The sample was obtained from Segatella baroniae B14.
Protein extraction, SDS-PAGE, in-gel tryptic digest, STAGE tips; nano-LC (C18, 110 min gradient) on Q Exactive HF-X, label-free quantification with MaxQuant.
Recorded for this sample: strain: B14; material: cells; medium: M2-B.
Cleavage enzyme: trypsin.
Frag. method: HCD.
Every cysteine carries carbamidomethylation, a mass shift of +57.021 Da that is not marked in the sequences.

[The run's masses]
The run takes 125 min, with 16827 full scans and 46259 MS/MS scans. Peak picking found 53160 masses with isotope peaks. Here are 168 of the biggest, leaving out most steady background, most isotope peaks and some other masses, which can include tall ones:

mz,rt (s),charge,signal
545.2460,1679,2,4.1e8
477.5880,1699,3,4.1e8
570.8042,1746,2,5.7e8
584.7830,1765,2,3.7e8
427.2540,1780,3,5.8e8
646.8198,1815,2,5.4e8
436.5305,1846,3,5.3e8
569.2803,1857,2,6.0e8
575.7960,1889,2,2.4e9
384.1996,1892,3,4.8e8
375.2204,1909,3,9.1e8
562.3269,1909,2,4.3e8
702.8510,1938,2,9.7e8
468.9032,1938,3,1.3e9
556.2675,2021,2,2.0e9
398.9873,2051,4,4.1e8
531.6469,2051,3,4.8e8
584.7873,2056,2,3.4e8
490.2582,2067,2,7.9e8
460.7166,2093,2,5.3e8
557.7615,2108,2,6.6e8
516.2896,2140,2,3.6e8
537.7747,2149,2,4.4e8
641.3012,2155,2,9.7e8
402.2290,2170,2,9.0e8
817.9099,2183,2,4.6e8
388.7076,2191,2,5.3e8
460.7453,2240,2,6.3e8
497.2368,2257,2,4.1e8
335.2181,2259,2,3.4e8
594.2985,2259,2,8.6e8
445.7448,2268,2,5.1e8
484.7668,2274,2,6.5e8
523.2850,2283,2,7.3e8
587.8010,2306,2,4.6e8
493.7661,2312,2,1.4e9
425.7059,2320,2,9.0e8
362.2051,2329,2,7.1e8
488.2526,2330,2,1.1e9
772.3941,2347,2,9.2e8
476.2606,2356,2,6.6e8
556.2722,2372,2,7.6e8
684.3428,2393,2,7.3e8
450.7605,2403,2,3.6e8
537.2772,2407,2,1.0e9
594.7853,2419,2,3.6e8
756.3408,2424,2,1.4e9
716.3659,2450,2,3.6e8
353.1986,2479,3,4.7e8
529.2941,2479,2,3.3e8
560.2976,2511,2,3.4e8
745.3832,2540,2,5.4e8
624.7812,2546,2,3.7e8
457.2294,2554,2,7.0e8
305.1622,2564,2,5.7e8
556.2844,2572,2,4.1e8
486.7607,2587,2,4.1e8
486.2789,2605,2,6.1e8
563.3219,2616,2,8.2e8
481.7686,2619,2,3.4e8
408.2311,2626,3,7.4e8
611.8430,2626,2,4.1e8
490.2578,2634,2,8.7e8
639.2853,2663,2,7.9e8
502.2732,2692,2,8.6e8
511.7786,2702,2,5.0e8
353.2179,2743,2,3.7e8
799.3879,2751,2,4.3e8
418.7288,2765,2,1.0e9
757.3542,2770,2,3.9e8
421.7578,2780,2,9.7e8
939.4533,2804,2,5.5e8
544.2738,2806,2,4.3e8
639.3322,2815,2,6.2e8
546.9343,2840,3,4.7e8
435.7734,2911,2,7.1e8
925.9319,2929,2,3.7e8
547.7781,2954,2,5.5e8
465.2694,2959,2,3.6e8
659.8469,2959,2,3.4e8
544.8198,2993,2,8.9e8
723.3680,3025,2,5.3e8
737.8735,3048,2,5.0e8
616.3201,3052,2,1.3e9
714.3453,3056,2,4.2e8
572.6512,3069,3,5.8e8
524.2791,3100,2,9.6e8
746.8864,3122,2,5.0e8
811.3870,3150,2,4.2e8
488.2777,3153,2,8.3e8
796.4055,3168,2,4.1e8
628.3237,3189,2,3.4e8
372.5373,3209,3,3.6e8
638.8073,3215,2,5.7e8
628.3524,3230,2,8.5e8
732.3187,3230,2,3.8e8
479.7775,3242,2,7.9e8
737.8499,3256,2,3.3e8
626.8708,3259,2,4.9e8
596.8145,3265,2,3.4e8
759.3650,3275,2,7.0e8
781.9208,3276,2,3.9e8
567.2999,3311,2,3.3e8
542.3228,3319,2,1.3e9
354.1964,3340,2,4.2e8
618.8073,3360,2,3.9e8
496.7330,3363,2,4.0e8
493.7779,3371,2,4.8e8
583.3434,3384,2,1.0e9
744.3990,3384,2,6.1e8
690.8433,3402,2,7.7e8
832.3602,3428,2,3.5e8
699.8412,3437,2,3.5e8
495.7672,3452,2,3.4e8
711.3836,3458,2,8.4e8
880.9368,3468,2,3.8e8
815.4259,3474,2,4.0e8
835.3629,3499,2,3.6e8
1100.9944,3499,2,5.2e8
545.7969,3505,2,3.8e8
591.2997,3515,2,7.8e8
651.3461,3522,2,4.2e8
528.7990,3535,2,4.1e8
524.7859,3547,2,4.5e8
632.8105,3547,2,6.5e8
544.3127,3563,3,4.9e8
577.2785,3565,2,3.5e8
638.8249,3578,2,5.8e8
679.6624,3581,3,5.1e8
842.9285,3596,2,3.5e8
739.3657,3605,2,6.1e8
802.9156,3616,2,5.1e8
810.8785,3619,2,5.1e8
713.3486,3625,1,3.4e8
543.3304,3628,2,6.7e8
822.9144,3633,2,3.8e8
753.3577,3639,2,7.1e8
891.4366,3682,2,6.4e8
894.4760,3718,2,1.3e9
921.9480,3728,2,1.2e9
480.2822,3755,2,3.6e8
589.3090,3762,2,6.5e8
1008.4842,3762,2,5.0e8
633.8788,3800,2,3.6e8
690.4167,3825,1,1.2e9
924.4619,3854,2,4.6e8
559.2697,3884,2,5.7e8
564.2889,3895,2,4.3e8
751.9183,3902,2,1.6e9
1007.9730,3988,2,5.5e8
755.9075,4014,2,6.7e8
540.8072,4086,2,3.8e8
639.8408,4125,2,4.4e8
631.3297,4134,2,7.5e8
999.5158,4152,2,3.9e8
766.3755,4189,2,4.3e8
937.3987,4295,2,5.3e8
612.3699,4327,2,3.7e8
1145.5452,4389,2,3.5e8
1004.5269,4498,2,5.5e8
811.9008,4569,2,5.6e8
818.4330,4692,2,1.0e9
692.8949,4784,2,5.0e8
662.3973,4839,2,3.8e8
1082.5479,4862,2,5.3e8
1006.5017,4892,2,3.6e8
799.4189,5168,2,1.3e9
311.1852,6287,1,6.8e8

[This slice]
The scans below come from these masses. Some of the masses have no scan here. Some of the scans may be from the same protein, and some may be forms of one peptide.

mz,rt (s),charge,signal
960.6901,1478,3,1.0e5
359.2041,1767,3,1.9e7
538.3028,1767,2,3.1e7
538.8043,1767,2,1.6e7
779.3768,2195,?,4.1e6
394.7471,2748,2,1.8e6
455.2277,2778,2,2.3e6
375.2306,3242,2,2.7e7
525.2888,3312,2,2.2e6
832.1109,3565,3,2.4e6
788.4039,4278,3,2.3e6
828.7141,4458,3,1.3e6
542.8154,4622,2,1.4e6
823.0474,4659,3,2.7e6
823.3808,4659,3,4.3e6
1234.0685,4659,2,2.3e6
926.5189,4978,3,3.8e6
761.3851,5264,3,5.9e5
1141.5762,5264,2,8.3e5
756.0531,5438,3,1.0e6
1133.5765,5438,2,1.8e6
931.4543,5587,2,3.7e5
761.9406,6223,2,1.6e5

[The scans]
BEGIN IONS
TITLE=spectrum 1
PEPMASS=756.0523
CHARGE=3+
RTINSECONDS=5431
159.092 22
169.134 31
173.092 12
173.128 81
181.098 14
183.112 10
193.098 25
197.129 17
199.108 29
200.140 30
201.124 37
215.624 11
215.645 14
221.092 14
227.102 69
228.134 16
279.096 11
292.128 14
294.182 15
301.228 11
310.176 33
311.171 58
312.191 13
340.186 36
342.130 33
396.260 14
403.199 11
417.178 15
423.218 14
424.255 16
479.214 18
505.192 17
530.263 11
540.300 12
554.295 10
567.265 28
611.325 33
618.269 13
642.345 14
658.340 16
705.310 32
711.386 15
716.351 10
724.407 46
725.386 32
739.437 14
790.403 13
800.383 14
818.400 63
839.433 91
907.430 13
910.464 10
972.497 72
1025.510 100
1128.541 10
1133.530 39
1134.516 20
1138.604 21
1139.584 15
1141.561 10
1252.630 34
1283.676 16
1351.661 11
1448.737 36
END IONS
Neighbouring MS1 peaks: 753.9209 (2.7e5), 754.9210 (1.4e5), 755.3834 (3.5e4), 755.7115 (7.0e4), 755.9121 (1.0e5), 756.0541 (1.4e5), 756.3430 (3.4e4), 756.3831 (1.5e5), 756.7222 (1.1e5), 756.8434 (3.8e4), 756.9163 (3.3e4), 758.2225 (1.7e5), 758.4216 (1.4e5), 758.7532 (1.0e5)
Proposed peptides:
#1 TVYDPEIPVNIWDLGMIYK - 99%
Protein: MIP18 family-like domain-containing protein (PBR_2340, D8DU67, Segatella baroniae)
Peak assignments:
159.092  immonium W
169.134  PV-CO internal
173.128  a2
183.112  b2-H2O
197.129  PV internal
199.108  PE-CO internal
200.140  NI-CO internal
201.124  b2
227.102  PE internal
228.134  NI internal
279.096  YD internal
310.176  y2
311.171  PVN internal
340.186  PEI internal
342.130  DPE internal
417.178  DLGM internal
424.255  IPVN internal
479.214  b4
505.192  YDPE internal
554.295  y4
611.325  y5
705.310  b6
724.407  y6
790.403  a7
800.383  b7-H2O
818.400  b7
839.433  y7
1025.510  y8
1128.541  b10
1138.604  y9
1252.630  y10
1448.737  y12

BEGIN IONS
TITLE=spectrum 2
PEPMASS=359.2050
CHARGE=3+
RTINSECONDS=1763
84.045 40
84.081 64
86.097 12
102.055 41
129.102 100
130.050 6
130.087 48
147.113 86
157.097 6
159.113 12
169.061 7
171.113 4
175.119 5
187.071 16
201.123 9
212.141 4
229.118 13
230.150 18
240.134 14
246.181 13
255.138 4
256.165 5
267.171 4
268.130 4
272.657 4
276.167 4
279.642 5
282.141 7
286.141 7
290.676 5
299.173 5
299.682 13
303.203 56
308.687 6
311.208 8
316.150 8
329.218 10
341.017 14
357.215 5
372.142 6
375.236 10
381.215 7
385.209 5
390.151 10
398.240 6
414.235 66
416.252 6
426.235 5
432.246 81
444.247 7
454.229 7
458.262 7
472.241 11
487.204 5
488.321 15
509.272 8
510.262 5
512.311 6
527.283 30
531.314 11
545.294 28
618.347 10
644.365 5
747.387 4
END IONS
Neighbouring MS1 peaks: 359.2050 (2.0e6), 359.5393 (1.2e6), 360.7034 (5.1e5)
Proposed peptides:
#1 TKVESVEGVK - 99%
Protein: MIP18 family-like domain-containing protein (PBR_2340, D8DU67, Segatella baroniae)
Peak assignments:
84.045  immonium E-H2O
84.081  immonium K-NH3
102.055  immonium E
129.102  y1-H2O
130.087  y1-NH3
147.113  y1
157.097  GV internal
169.061  EG-H2O internal
187.071  EG internal
201.123  VE-CO internal
212.141  b2-H2O
229.118  VE internal
230.150  b2
246.181  y2
268.130  VEG-H2O internal
286.141  VEG internal
303.203  y3
311.208  b3-H2O
316.150  VES internal
329.218  b3
357.215  KVE internal
385.209  VEGV internal
414.235  y4-H2O
432.246  y4
444.247  KVES internal
458.262  b4
527.283  b5-H2O
531.314  y5
545.294  b5
618.347  y6
644.365  b6
747.387  y7
Likely interfering peptide: HHDPVLVTR (3+), giving y1 175.119, y2 276.167, y3 375.236, b3 390.151, b4 487.204, y4 488.321

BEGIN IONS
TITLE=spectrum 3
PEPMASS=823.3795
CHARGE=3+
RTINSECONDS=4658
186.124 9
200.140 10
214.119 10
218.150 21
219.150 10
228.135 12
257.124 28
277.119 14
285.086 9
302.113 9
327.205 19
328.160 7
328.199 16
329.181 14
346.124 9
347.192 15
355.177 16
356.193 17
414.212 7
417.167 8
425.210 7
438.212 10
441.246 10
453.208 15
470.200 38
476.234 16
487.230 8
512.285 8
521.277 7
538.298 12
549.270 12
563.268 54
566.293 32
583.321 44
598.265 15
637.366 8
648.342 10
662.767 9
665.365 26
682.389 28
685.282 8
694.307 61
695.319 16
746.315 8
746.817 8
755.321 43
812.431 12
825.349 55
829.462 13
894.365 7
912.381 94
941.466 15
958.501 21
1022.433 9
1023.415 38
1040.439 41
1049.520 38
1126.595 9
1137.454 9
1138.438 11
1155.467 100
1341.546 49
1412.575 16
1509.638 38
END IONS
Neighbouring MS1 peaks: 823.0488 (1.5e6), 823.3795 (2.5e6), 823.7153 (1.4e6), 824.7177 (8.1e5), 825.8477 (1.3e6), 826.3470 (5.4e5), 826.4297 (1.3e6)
Proposed peptides:
#1 AANVNLVFEPAWDQSMMSEEAK as its M+1 isotope - 99%
Protein: MIP18 family-like domain-containing protein (PBR_2340, D8DU67, Segatella baroniae)
Peak assignments:
186.124  NV-CO internal
200.140  y2-H2O
214.119  NV internal
218.150  y2
228.135  NL internal
257.124  b3
277.119  FE internal
302.113  WD internal
327.205  VNL internal
328.160  NVN internal
328.199  a4
329.181  y3-H2O
346.124  SEE internal
347.192  y3
355.177  PAW internal
356.193  b4
441.246  NVNL internal
453.208  b5-NH3
470.200  PAWD internal
476.234  y4
563.268  y5
566.293  b6-NH3
583.321  b6
598.265  PAWDQ internal
662.767  y11-NH3^2
665.365  b7-NH3
682.389  b7
694.307  y6
746.315  y13-H2O^2
746.817  y13-H2O^2 M+1
755.321  y13^2
812.431  b8-NH3
825.349  y7
829.462  b8
894.365  y8-H2O
912.381  y8
941.466  b9-NH3
958.501  b9
1022.433  y9-H2O
1023.415  y9-NH3
1040.439  y9
1126.595  b11
1137.454  y10-H2O
1138.438  y10-NH3
1155.467  y10
1341.546  y11
1412.575  y12
1509.638  y13

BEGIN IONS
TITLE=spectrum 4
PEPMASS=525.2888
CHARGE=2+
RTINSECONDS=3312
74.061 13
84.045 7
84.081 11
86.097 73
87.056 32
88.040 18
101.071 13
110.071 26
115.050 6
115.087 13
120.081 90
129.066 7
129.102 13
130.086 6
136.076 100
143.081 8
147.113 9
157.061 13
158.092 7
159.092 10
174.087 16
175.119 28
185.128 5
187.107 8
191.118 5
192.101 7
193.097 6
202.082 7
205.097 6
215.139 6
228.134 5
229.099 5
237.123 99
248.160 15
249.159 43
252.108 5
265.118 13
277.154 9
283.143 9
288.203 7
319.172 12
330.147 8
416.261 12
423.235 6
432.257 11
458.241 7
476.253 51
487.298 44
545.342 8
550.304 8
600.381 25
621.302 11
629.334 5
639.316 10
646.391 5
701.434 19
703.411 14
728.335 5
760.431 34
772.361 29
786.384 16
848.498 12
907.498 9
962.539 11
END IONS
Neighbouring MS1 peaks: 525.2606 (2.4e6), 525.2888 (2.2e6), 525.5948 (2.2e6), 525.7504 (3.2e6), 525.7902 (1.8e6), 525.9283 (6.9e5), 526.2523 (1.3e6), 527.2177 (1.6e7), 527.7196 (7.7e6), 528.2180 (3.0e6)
Proposed peptides:
#1 AAFGGTLIGSR - 99%
Protein: Aspartyl protease (PBR_0832, D8E0K7, Segatella baroniae)
Peak assignments:
74.061  immonium T
86.097  immonium L/I
115.087  a2
120.081  immonium F
143.081  b2
158.092  y1-NH3
175.119  y1
319.172  y3
432.257  y4
545.342  y5
646.391  y6
703.411  y7
760.431  y8
907.498  y9

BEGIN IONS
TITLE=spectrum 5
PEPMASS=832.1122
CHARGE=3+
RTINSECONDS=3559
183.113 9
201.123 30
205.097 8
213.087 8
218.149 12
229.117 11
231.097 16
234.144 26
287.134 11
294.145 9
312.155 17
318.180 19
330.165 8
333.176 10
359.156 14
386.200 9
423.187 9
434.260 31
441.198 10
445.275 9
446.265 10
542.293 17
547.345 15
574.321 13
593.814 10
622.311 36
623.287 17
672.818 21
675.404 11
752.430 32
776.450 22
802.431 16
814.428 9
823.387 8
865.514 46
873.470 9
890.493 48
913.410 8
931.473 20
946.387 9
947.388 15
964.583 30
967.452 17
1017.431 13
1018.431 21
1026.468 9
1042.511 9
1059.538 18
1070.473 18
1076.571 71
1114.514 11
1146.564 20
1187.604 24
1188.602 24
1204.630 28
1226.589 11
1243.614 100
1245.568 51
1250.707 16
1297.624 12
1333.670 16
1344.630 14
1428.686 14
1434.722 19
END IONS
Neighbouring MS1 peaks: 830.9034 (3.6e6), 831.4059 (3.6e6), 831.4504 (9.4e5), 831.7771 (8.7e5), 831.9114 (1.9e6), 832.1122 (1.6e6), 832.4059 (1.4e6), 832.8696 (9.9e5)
Proposed peptides: no confident match
Several fragments fit a peptide of similar m/z: EVTEQWNTQLSLSK (2+), giving b2 229.117, y2 234.144, b3 330.165, y4 434.260, y5 547.345, y6 675.404, y7 776.450, y8 890.493, y9 1076.571, y10 1204.630, y11 1333.670, y12 1434.722

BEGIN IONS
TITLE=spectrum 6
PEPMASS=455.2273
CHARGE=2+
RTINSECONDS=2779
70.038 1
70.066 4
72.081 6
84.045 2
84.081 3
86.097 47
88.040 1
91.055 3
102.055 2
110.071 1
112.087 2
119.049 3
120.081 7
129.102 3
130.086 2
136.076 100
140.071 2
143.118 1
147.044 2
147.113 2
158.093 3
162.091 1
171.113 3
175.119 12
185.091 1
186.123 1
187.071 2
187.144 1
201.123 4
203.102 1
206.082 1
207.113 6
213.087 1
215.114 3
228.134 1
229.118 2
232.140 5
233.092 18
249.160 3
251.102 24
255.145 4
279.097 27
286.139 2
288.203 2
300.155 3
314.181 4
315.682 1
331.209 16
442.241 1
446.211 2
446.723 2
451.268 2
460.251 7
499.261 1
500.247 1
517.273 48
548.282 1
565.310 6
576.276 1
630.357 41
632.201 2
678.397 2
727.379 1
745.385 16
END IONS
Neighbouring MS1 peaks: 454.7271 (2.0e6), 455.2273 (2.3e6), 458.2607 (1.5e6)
Proposed peptides:
#1 YDENVIR as its M+1 isotope - 85%
Protein: NADP oxidoreductase coenzyme f420-dependent superfamily (PBR_1269, D8DTL8, Segatella baroniae)
Peak assignments:
72.081  immonium V
84.045  immonium E-H2O
86.097  immonium L/I
88.040  immonium D
102.055  immonium E
112.087  immonium R-NH3
136.076  immonium Y
158.093  y1-NH3
175.119  y1
251.102  a2
279.097  b2
288.203  y2
315.682  y5^2
446.211  p-NH3^2
630.357  y5
727.379  y6-H2O
745.385  y6

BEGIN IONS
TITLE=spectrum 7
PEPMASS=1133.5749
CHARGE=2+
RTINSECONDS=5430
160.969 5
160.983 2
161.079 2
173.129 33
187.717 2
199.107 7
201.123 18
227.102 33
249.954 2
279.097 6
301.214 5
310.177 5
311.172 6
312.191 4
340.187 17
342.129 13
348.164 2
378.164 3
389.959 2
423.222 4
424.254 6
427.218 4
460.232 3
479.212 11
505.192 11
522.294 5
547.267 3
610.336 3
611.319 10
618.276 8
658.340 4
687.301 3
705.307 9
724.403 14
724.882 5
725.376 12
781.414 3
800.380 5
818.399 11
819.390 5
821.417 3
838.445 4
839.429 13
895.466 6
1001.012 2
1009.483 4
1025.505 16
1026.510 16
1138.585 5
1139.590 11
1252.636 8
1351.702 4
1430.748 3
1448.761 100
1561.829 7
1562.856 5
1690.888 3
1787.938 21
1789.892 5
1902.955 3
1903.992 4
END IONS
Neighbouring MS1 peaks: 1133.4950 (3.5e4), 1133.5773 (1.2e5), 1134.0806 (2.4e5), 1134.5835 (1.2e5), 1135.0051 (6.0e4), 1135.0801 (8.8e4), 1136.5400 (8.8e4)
Same neutral mass as scan 1, at another charge and at about the same time. The peaks in common include scan 1's y2, y5, y6, y7, y8, y9, y10 and y12.
Proposed peptides:
#1 TVYDPEIPVNIWDLGMIYK - 99%
Protein: MIP18 family-like domain-containing protein (PBR_2340, D8DU67, Segatella baroniae)
Peak assignments:
173.129  a2
199.107  PE-CO internal
201.123  b2
227.102  PE internal
279.097  YD internal
310.177  y2
311.172  PVN internal
340.187  PEI internal
342.129  DPE internal
378.164  VYD internal
424.254  IPVN internal
479.212  b4
505.192  YDPE internal
610.336  PVNIW internal
611.319  y5
687.301  b6-H2O
705.307  b6
724.403  y6
724.882  y12^2
781.414  y13^2
800.380  b7-H2O
818.399  b7
821.417  y7-H2O
839.429  y7
1025.505  y8
1026.510  y8 M+1
1138.585  y9
1252.636  y10
1351.702  y11
1430.748  y12-H2O
1448.761  y12
1561.829  y13
1690.888  y14
1787.938  y15
1902.955  y16

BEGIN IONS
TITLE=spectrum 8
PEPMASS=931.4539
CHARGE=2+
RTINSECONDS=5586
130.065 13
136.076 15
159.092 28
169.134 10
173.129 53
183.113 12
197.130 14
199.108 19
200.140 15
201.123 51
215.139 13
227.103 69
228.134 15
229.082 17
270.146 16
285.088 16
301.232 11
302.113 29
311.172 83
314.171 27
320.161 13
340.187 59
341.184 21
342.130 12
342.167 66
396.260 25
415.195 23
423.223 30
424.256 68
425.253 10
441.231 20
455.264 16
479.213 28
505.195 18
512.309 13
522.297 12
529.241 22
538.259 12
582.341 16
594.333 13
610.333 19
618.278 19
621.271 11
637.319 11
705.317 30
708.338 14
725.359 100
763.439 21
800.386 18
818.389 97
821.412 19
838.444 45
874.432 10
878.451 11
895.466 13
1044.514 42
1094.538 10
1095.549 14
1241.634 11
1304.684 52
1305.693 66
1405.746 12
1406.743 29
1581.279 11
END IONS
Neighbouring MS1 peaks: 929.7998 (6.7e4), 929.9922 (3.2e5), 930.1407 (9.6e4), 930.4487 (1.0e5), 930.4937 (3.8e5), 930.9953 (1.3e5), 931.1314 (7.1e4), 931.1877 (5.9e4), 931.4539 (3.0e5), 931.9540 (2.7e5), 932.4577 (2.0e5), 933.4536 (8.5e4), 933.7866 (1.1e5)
Relative to scan 1, the neutral mass is about 404.24 Da lighter. The peaks in common include scan 1's b2, b4, b6 and b7. Shifted by that mass: that scan's y6 to 320.161 (y3 here), y8 to 621.271 (y5 here), y12 to 1044.514 (y9 here).
Proposed peptides:
#1 TVYDPEIPVNIWDLGM - 85%
Protein: MIP18 family-like domain-containing protein (PBR_2340, D8DU67, Segatella baroniae)
Peak assignments:
136.076  immonium Y
159.092  immonium W
173.129  a2
183.113  b2-H2O
201.123  b2
311.172  PVN internal
320.161  y3
340.187  PEI internal
342.130  DPE internal
415.195  IWD internal
424.256  IPVN internal
479.213  b4
505.195  YDPE internal
529.241  NIWD internal
610.333  PVNIW internal
621.271  y5
705.317  b6
725.359  PVNIWD internal
800.386  b7-H2O
818.389  b7
1044.514  y9
1241.634  b11

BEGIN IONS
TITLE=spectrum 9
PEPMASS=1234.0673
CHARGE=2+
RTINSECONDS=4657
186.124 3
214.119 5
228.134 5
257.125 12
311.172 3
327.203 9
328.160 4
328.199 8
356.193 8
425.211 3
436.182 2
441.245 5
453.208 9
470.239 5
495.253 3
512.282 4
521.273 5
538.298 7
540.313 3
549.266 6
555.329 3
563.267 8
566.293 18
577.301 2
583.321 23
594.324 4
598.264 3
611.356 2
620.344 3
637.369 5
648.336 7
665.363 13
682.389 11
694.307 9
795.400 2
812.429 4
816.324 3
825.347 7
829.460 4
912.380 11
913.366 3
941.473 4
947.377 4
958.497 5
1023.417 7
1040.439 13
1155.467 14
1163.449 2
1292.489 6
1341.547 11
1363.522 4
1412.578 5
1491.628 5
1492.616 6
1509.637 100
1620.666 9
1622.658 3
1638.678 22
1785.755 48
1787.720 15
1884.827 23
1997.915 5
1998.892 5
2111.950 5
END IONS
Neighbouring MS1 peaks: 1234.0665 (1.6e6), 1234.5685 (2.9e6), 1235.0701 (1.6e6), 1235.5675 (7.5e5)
Proposed peptides:
#1 AANVNLVFEPAWDQSMMSEEAK - 99%
Protein: MIP18 family-like domain-containing protein (PBR_2340, D8DU67, Segatella baroniae)
Peak assignments:
186.124  NV-CO internal
214.119  NV internal
228.134  NL internal
257.125  b3
327.203  VNL internal
328.160  NVN internal
328.199  a4
356.193  b4
441.245  NVNL internal
453.208  b5-NH3
470.239  b5
555.329  a6
563.267  y5
566.293  b6-NH3
583.321  b6
598.264  PAWDQ internal
665.363  b7-NH3
682.389  b7
694.307  y6
812.429  b8-NH3
825.347  y7
829.460  b8
912.380  y8
941.473  b9-NH3
958.497  b9
1023.417  y9-NH3
1040.439  y9
1155.467  y10
1341.547  y11
1412.578  y12
1491.628  y13-H2O
1492.616  y13-NH3
1509.637  y13
1620.666  y14-H2O
1638.678  y14
1785.755  y15
1884.827  y16
1997.915  y17
2111.950  y18

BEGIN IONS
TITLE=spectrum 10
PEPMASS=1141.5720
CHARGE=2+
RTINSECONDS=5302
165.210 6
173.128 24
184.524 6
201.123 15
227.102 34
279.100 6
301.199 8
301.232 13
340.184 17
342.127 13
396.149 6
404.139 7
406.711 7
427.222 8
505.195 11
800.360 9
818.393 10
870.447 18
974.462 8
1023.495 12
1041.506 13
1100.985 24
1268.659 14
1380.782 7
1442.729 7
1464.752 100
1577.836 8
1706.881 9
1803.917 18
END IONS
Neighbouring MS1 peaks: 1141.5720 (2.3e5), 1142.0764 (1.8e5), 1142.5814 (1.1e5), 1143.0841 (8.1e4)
Compared with scan 7, this peptide measures about 15.99 Da heavier. Recurring here: scan 7's b2 and b7. Shifted by that mass: that scan's y8 to 1041.506, y12 to 1464.752, y13 to 1577.836, y14 to 1706.881.
Proposed peptides:
#1 TVYDPEIPVNIWDLGM[Oxidation]IYK - 90%
Protein: MIP18 family-like domain-containing protein (PBR_2340, D8DU67, Segatella baroniae)
Peak assignments:
173.128  a2
201.123  b2
227.102  PE internal
340.184  PEI internal
342.127  DPE internal
505.195  YDPE internal
818.393  b7
1023.495  y8-H2O
1041.506  y8
1464.752  y12
1577.836  y13
1706.881  y14

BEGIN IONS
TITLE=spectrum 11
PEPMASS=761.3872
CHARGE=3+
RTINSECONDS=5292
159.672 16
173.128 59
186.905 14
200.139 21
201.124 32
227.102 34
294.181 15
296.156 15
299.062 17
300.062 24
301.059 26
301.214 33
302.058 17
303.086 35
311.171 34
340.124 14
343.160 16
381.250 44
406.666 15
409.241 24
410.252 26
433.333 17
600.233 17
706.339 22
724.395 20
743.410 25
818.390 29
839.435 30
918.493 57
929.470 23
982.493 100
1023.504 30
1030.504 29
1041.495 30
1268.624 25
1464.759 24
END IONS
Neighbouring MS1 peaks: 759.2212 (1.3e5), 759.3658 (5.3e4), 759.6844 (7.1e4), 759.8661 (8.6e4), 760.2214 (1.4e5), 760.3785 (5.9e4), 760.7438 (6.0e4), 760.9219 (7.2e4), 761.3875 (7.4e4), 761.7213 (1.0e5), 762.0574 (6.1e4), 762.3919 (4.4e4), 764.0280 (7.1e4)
Proposed peptides:
#1 TVYDPEIPVNIWDLGM[Oxidation]IYK - 30%
#2 TVYDPEIPVNIW[Oxidation]DLGMIYK - 30%
Protein: MIP18 family-like domain-containing protein (PBR_2340, D8DU67, Segatella baroniae), if the peptide is right
Peak assignments, taking the likeliest candidate:
173.128  a2
201.124  b2
311.171  PVN internal
818.390  b7
1023.504  y8-H2O
1041.495  y8
1268.624  y10
1464.759  y12

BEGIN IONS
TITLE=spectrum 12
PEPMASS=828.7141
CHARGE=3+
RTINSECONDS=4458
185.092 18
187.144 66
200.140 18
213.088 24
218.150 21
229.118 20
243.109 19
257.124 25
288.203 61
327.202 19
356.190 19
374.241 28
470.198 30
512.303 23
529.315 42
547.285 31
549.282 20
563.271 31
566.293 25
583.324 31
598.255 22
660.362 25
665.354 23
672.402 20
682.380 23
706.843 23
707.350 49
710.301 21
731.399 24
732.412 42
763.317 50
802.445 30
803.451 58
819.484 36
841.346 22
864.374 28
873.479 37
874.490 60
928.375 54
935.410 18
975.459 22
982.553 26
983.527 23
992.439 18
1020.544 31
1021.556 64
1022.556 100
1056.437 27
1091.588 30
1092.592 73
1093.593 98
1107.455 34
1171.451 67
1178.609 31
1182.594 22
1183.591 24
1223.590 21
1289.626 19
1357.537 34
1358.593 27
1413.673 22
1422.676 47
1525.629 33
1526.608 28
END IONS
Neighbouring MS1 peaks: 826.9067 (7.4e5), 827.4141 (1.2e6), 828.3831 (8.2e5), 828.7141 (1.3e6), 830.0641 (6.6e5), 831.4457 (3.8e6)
Proposed peptides:
#1 AANVNLVFEPAWDQSMM[Oxidation]SEEAK as its M+1 isotope - 95%
Protein: MIP18 family-like domain-containing protein (PBR_2340, D8DU67, Segatella baroniae)
Peak assignments:
200.140  y2-H2O
218.150  y2
257.124  b3
327.202  VNL internal
356.190  b4
563.271  y5
566.293  b6-NH3
583.324  b6
665.354  b7-NH3
682.380  b7
710.301  y6
763.317  y13^2
841.346  y7
864.374  y8-CH4SO
928.375  y8
992.439  y9-CH4SO
1056.437  y9
1107.455  y10-CH4SO
1171.451  y10
1357.537  y11
1525.629  y13

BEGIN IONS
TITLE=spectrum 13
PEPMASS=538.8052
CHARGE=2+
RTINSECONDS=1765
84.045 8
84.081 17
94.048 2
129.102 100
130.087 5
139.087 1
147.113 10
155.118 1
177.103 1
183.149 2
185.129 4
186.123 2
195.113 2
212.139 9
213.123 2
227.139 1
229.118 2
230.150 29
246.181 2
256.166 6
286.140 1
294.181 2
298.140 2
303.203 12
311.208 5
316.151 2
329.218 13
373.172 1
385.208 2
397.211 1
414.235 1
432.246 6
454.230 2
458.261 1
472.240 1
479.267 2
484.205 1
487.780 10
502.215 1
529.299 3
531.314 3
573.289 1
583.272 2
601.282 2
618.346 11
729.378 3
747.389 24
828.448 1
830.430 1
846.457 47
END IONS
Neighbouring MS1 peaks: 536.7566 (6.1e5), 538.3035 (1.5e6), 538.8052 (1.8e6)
Proposed peptides:
#1 TKVESVEGVK as its M+1 isotope - 99%
Protein: MIP18 family-like domain-containing protein (PBR_2340, D8DU67, Segatella baroniae)
Peak assignments:
84.045  immonium E-H2O
84.081  immonium K-NH3
129.102  y1-H2O
130.087  y1-NH3
147.113  y1
212.139  b2-H2O
213.123  b2-NH3
229.118  VE internal
230.150  b2
246.181  y2
286.140  VEG internal
298.140  VES-H2O internal
303.203  y3
311.208  b3-H2O
316.151  VES internal
329.218  b3
373.172  SVEG internal
385.208  VEGV internal
414.235  y4-H2O
432.246  y4
458.261  b4
479.267  y9-NH3^2
487.780  y9^2
529.299  p-H2O^2
531.314  y5
618.346  y6
729.378  y7-H2O
747.389  y7
828.448  y8-H2O
830.430  b8
846.457  y8

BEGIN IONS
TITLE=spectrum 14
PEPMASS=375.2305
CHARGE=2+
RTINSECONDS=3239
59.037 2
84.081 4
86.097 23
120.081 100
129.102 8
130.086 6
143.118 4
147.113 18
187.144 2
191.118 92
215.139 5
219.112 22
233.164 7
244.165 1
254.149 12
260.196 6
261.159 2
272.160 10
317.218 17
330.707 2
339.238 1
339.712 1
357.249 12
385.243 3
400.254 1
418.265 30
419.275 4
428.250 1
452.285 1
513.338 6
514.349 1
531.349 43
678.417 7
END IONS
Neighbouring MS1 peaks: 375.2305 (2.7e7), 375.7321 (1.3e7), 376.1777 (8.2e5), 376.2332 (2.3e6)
Proposed peptides:
#1 AFLTGIK - 99%
Protein: Uncharacterized protein (PBR_0291, D8DXG2, Segatella baroniae)
Peak assignments:
84.081  immonium K-NH3
86.097  immonium L/I
120.081  immonium F
129.102  y1-H2O
130.086  y1-NH3
147.113  y1
187.144  LT-CO internal
191.118  a2
215.139  LT internal
219.112  b2
233.164  FL-CO internal
254.149  LTG-H2O internal
260.196  y2
261.159  FL internal
272.160  LTG internal
317.218  y3
330.707  y6-H2O^2
339.712  y6^2
385.243  LTGI internal
400.254  y4-H2O
418.265  y4
513.338  y5-H2O
531.349  y5
678.417  y6

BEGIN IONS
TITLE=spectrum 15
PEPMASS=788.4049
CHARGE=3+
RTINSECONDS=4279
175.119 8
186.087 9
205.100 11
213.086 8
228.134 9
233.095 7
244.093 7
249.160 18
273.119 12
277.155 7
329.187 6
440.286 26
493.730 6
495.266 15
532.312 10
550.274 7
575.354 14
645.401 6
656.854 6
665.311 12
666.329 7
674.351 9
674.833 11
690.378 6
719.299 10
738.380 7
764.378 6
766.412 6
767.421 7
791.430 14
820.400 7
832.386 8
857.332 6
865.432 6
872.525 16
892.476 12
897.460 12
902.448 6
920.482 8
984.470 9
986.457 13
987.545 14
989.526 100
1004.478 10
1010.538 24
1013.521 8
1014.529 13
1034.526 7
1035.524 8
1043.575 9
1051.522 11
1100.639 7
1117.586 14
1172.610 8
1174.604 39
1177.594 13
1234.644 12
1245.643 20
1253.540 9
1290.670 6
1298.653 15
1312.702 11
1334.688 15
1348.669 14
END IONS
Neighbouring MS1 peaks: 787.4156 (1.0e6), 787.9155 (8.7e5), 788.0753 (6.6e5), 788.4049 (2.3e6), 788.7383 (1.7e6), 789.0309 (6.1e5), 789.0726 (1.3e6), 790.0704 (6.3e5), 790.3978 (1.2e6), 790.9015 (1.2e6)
Proposed peptides:
#1 TMESAQALATLAGGAPTTDITSVR as its M+1 isotope - 99%
Protein: NADP oxidoreductase coenzyme f420-dependent superfamily (PBR_1269, D8DTL8, Segatella baroniae)
Peak assignments:
175.119  y1
186.087  AGG internal
205.100  a2
233.095  b2
495.266  y9^2
575.354  y5
690.378  y6
719.299  b7
791.430  y7
832.386  b8
892.476  y8
986.457  b10-H2O
989.526  y9
1004.478  b10
1117.586  y11
1174.604  y12
1245.643  y13

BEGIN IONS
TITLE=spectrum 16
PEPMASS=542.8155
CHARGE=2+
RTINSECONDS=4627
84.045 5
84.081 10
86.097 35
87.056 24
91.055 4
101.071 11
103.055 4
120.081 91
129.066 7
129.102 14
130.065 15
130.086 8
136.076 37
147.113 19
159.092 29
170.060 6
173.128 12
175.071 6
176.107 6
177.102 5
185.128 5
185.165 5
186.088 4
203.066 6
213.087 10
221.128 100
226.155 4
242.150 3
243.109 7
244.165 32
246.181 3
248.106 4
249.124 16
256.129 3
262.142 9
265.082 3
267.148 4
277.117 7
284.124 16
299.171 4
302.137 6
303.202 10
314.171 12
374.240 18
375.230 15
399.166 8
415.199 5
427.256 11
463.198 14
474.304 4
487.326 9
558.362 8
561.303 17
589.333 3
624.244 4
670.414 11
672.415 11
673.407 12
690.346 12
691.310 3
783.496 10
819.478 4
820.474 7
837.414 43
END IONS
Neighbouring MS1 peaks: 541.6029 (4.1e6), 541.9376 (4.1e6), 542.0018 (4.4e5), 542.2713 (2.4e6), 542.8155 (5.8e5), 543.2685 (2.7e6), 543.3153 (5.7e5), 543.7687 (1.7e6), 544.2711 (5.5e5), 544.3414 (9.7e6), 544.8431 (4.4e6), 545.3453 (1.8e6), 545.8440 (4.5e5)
Proposed peptides:
#1 DSVLAELIPK - 99%
Protein: NADP oxidoreductase coenzyme f420-dependent superfamily (PBR_1269, D8DTL8, Segatella baroniae)
Peak assignments:
84.045  immonium E-H2O
84.081  immonium K-NH3
86.097  immonium L/I
129.102  y1-H2O
130.086  y1-NH3
147.113  y1
175.071  a2
203.066  b2
226.155  y2-H2O
244.165  y2
284.124  b3-H2O
302.137  b3
670.414  y6
783.496  y7
Likely interfering peptide: AGNPDWYFNALAGVK (3+), giving b2 129.066, b3 243.109, y2 246.181, y3 303.202, y4 374.240, y5 487.326, y6 558.362

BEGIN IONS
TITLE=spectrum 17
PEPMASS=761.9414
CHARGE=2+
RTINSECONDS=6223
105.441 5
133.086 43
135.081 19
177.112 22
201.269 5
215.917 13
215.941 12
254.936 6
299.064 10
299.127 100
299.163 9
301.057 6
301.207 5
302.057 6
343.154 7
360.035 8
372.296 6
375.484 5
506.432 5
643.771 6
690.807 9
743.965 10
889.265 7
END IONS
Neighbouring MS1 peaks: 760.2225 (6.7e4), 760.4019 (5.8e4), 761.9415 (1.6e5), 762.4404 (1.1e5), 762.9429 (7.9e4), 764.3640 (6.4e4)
Proposed peptides: none found

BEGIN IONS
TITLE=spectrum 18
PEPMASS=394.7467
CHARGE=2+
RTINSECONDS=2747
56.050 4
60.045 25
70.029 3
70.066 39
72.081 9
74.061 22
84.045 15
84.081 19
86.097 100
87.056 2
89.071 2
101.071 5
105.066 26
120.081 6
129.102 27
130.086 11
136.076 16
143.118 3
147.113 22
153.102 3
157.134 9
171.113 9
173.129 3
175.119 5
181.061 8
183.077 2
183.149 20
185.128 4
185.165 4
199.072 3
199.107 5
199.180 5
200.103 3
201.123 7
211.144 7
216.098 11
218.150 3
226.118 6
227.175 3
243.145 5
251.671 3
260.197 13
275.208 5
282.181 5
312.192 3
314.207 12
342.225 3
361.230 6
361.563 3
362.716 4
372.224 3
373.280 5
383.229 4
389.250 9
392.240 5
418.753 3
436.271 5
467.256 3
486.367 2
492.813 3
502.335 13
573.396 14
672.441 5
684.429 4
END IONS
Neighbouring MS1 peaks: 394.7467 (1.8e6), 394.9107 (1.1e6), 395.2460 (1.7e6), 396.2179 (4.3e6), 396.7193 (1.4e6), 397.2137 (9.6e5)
Proposed peptides:
#1 SQSLLLK - 99%
Protein: NADP oxidoreductase coenzyme f420-dependent superfamily (PBR_1269, D8DTL8, Segatella baroniae)
Peak assignments:
60.045  a1
84.045  immonium Q-NH3
84.081  immonium K-NH3
86.097  immonium L/I
101.071  immonium Q
129.102  y1-H2O
130.086  y1-NH3
147.113  y1
199.072  b2-NH3
216.098  b2
260.197  y2
314.207  SLL internal
342.225  y6-H2O^2
373.280  y3
486.367  y4
573.396  y5
684.429  y6-NH3
Likely interfering peptide: TPIAQGLLNKK (3+), giving b2 199.107, y2 275.208, b3 312.192, b4 383.229, y3 389.250, y4 502.335, y6 672.441

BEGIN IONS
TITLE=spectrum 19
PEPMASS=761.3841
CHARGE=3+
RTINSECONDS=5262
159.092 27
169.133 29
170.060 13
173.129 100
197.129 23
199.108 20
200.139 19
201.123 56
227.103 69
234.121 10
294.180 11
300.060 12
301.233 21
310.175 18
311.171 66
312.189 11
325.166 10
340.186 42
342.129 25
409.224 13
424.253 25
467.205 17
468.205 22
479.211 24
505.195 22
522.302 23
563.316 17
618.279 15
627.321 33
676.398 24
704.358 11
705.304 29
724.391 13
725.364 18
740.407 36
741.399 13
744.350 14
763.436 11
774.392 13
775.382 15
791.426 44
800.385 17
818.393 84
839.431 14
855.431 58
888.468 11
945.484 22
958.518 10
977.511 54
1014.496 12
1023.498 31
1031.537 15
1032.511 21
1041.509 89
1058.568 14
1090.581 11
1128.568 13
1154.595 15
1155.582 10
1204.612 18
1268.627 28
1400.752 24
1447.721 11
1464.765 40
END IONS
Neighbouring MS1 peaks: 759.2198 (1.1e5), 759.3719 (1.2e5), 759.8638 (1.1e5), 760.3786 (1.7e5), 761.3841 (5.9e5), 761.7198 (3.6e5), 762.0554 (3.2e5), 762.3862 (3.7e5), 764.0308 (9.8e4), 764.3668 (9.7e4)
Same neutral mass as scan 10, at another charge. Shared peaks include scan 10's b2, b7, y8 and y12.
Proposed peptides:
#1 TVYDPEIPVNIWDLGM[Oxidation]IYK - 99%
Protein: MIP18 family-like domain-containing protein (PBR_2340, D8DU67, Segatella baroniae)
Peak assignments:
159.092  immonium W
169.133  PV-CO internal
173.129  a2
197.129  PV internal
199.108  PE-CO internal
201.123  b2
227.103  PE internal
310.175  y2
311.171  PVN internal
340.186  PEI internal
342.129  DPE internal
424.253  IPVN internal
479.211  b4
505.195  YDPE internal
563.316  y5-CH4SO
627.321  y5
705.304  b6
725.364  PVNIWD internal
740.407  y6
791.426  y7-CH4SO
800.385  b7-H2O
818.393  b7
855.431  y7
977.511  y8-CH4SO
1014.496  b9
1023.498  y8-H2O
1032.511  y17-H2O^2
1041.509  y8
1128.568  b10
1154.595  y9
1268.627  y10
1400.752  y12-CH4SO
1447.721  y12-NH3
1464.765  y12

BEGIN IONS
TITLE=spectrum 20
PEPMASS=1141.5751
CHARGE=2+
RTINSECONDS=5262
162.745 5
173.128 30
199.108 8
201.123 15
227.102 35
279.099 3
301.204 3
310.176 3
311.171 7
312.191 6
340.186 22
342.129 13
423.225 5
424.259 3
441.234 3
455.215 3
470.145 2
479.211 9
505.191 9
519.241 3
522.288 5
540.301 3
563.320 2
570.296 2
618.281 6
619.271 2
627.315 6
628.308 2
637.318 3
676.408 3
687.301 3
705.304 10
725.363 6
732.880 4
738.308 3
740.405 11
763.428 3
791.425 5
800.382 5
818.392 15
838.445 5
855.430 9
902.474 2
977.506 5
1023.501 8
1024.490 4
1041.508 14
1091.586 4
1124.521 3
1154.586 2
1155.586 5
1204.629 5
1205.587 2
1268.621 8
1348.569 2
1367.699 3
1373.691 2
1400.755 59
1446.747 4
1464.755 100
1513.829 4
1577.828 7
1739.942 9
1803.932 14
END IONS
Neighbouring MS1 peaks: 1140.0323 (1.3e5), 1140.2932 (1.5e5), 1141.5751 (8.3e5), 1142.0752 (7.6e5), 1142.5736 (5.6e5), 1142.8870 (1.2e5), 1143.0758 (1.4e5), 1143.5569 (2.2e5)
The same neutral mass as scan 19, in a different charge state and at about the same time. The peaks in common include scan 19's y2, y5, y6, y7, y8, y9, y10 and y12.
Proposed peptides:
#1 TVYDPEIPVNIWDLGM[Oxidation]IYK - 99%
Protein: MIP18 family-like domain-containing protein (PBR_2340, D8DU67, Segatella baroniae)
Peak assignments:
173.128  a2
199.108  PE-CO internal
201.123  b2
227.102  PE internal
279.099  YD internal
310.176  y2
311.171  PVN internal
340.186  PEI internal
342.129  DPE internal
455.215  DPEI internal
479.211  b4
505.191  YDPE internal
563.320  y5-CH4SO
570.296  y4
627.315  y5
687.301  b6-H2O
705.304  b6
725.363  PVNIWD internal
732.880  y12^2
740.405  y6
791.425  y7-CH4SO
800.382  b7-H2O
818.392  b7
855.430  y7
902.474  y15^2
977.506  y8-CH4SO
1023.501  y8-H2O
1024.490  y8-NH3
1041.508  y8
1154.586  y9
1204.629  y10-CH4SO
1268.621  y10
1367.699  y11
1400.755  y12-CH4SO
1446.747  y12-H2O
1464.755  y12
1577.828  y13
1739.942  y15-CH4SO
1803.932  y15

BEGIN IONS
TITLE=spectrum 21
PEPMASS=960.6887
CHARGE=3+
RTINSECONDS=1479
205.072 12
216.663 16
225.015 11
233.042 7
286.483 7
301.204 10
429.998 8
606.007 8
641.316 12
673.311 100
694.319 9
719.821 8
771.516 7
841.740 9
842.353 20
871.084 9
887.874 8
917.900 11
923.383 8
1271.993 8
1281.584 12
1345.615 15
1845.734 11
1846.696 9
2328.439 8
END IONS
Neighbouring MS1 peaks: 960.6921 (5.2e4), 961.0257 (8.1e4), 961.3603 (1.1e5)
Proposed peptides: not identified

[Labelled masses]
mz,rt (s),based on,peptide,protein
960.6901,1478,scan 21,unknown,-
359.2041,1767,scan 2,TKVESVEGVK,MIP18 family-like domain-containing protein (D8DU67)
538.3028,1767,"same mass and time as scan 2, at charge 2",TKVESVEGVK,MIP18 family-like domain-containing protein (D8DU67)
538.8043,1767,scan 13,TKVESVEGVK as its M+1 isotope,MIP18 family-like domain-containing protein (D8DU67)
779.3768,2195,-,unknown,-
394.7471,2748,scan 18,SQSLLLK,NADP oxidoreductase coenzyme f420-dependent superfamily (D8DTL8)
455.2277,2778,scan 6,YDENVIR as its M+1 isotope,NADP oxidoreductase coenzyme f420-dependent superfamily (D8DTL8)
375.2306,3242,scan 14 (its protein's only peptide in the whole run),AFLTGIK,Uncharacterized protein (D8DXG2) (rests on one peptide)
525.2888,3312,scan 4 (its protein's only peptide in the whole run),AAFGGTLIGSR,Aspartyl protease (D8E0K7) (rests on one peptide)
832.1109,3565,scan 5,unknown,-
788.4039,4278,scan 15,TMESAQALATLAGGAPTTDITSVR as its M+1 isotope,NADP oxidoreductase coenzyme f420-dependent superfamily (D8DTL8)
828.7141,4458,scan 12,AANVNLVFEPAWDQSMM[Oxidation]SEEAK as its M+1 isotope,MIP18 family-like domain-containing protein (D8DU67)
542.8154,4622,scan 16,DSVLAELIPK,NADP oxidoreductase coenzyme f420-dependent superfamily (D8DTL8)
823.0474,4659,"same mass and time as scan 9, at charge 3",AANVNLVFEPAWDQSMMSEEAK,MIP18 family-like domain-containing protein (D8DU67)
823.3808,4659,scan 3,AANVNLVFEPAWDQSMMSEEAK as its M+1 isotope,MIP18 family-like domain-containing protein (D8DU67)
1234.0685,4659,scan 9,AANVNLVFEPAWDQSMMSEEAK,MIP18 family-like domain-containing protein (D8DU67)
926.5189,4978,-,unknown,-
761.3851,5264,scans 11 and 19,TVYDPEIPVNIWDLGM[Oxidation]IYK,MIP18 family-like domain-containing protein (D8DU67)
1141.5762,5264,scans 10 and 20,TVYDPEIPVNIWDLGM[Oxidation]IYK,MIP18 family-like domain-containing protein (D8DU67)
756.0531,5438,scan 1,TVYDPEIPVNIWDLGMIYK,MIP18 family-like domain-containing protein (D8DU67)
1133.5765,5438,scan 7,TVYDPEIPVNIWDLGMIYK,MIP18 family-like domain-containing protein (D8DU67)
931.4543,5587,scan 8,TVYDPEIPVNIWDLGM,MIP18 family-like domain-containing protein (D8DU67)
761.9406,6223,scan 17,unknown,-

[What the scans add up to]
- Scans 1, 2, 3, 7, 8, 9, 10, 12, 13, 19 and 20: 4 peptides of MIP18 family-like domain-containing protein (PBR_2340, D8DU67, Segatella baroniae). These scans cover residues 19-37 and 69-100 of its 106 residues. Scan 11 may belong here too.
- Scans 6, 15, 16 and 18: 4 peptides of NADP oxidoreductase coenzyme f420-dependent superfamily (PBR_1269, D8DTL8, Segatella baroniae). These scans cover residues 33-56, 68-77 and 222-235 of its 261 residues.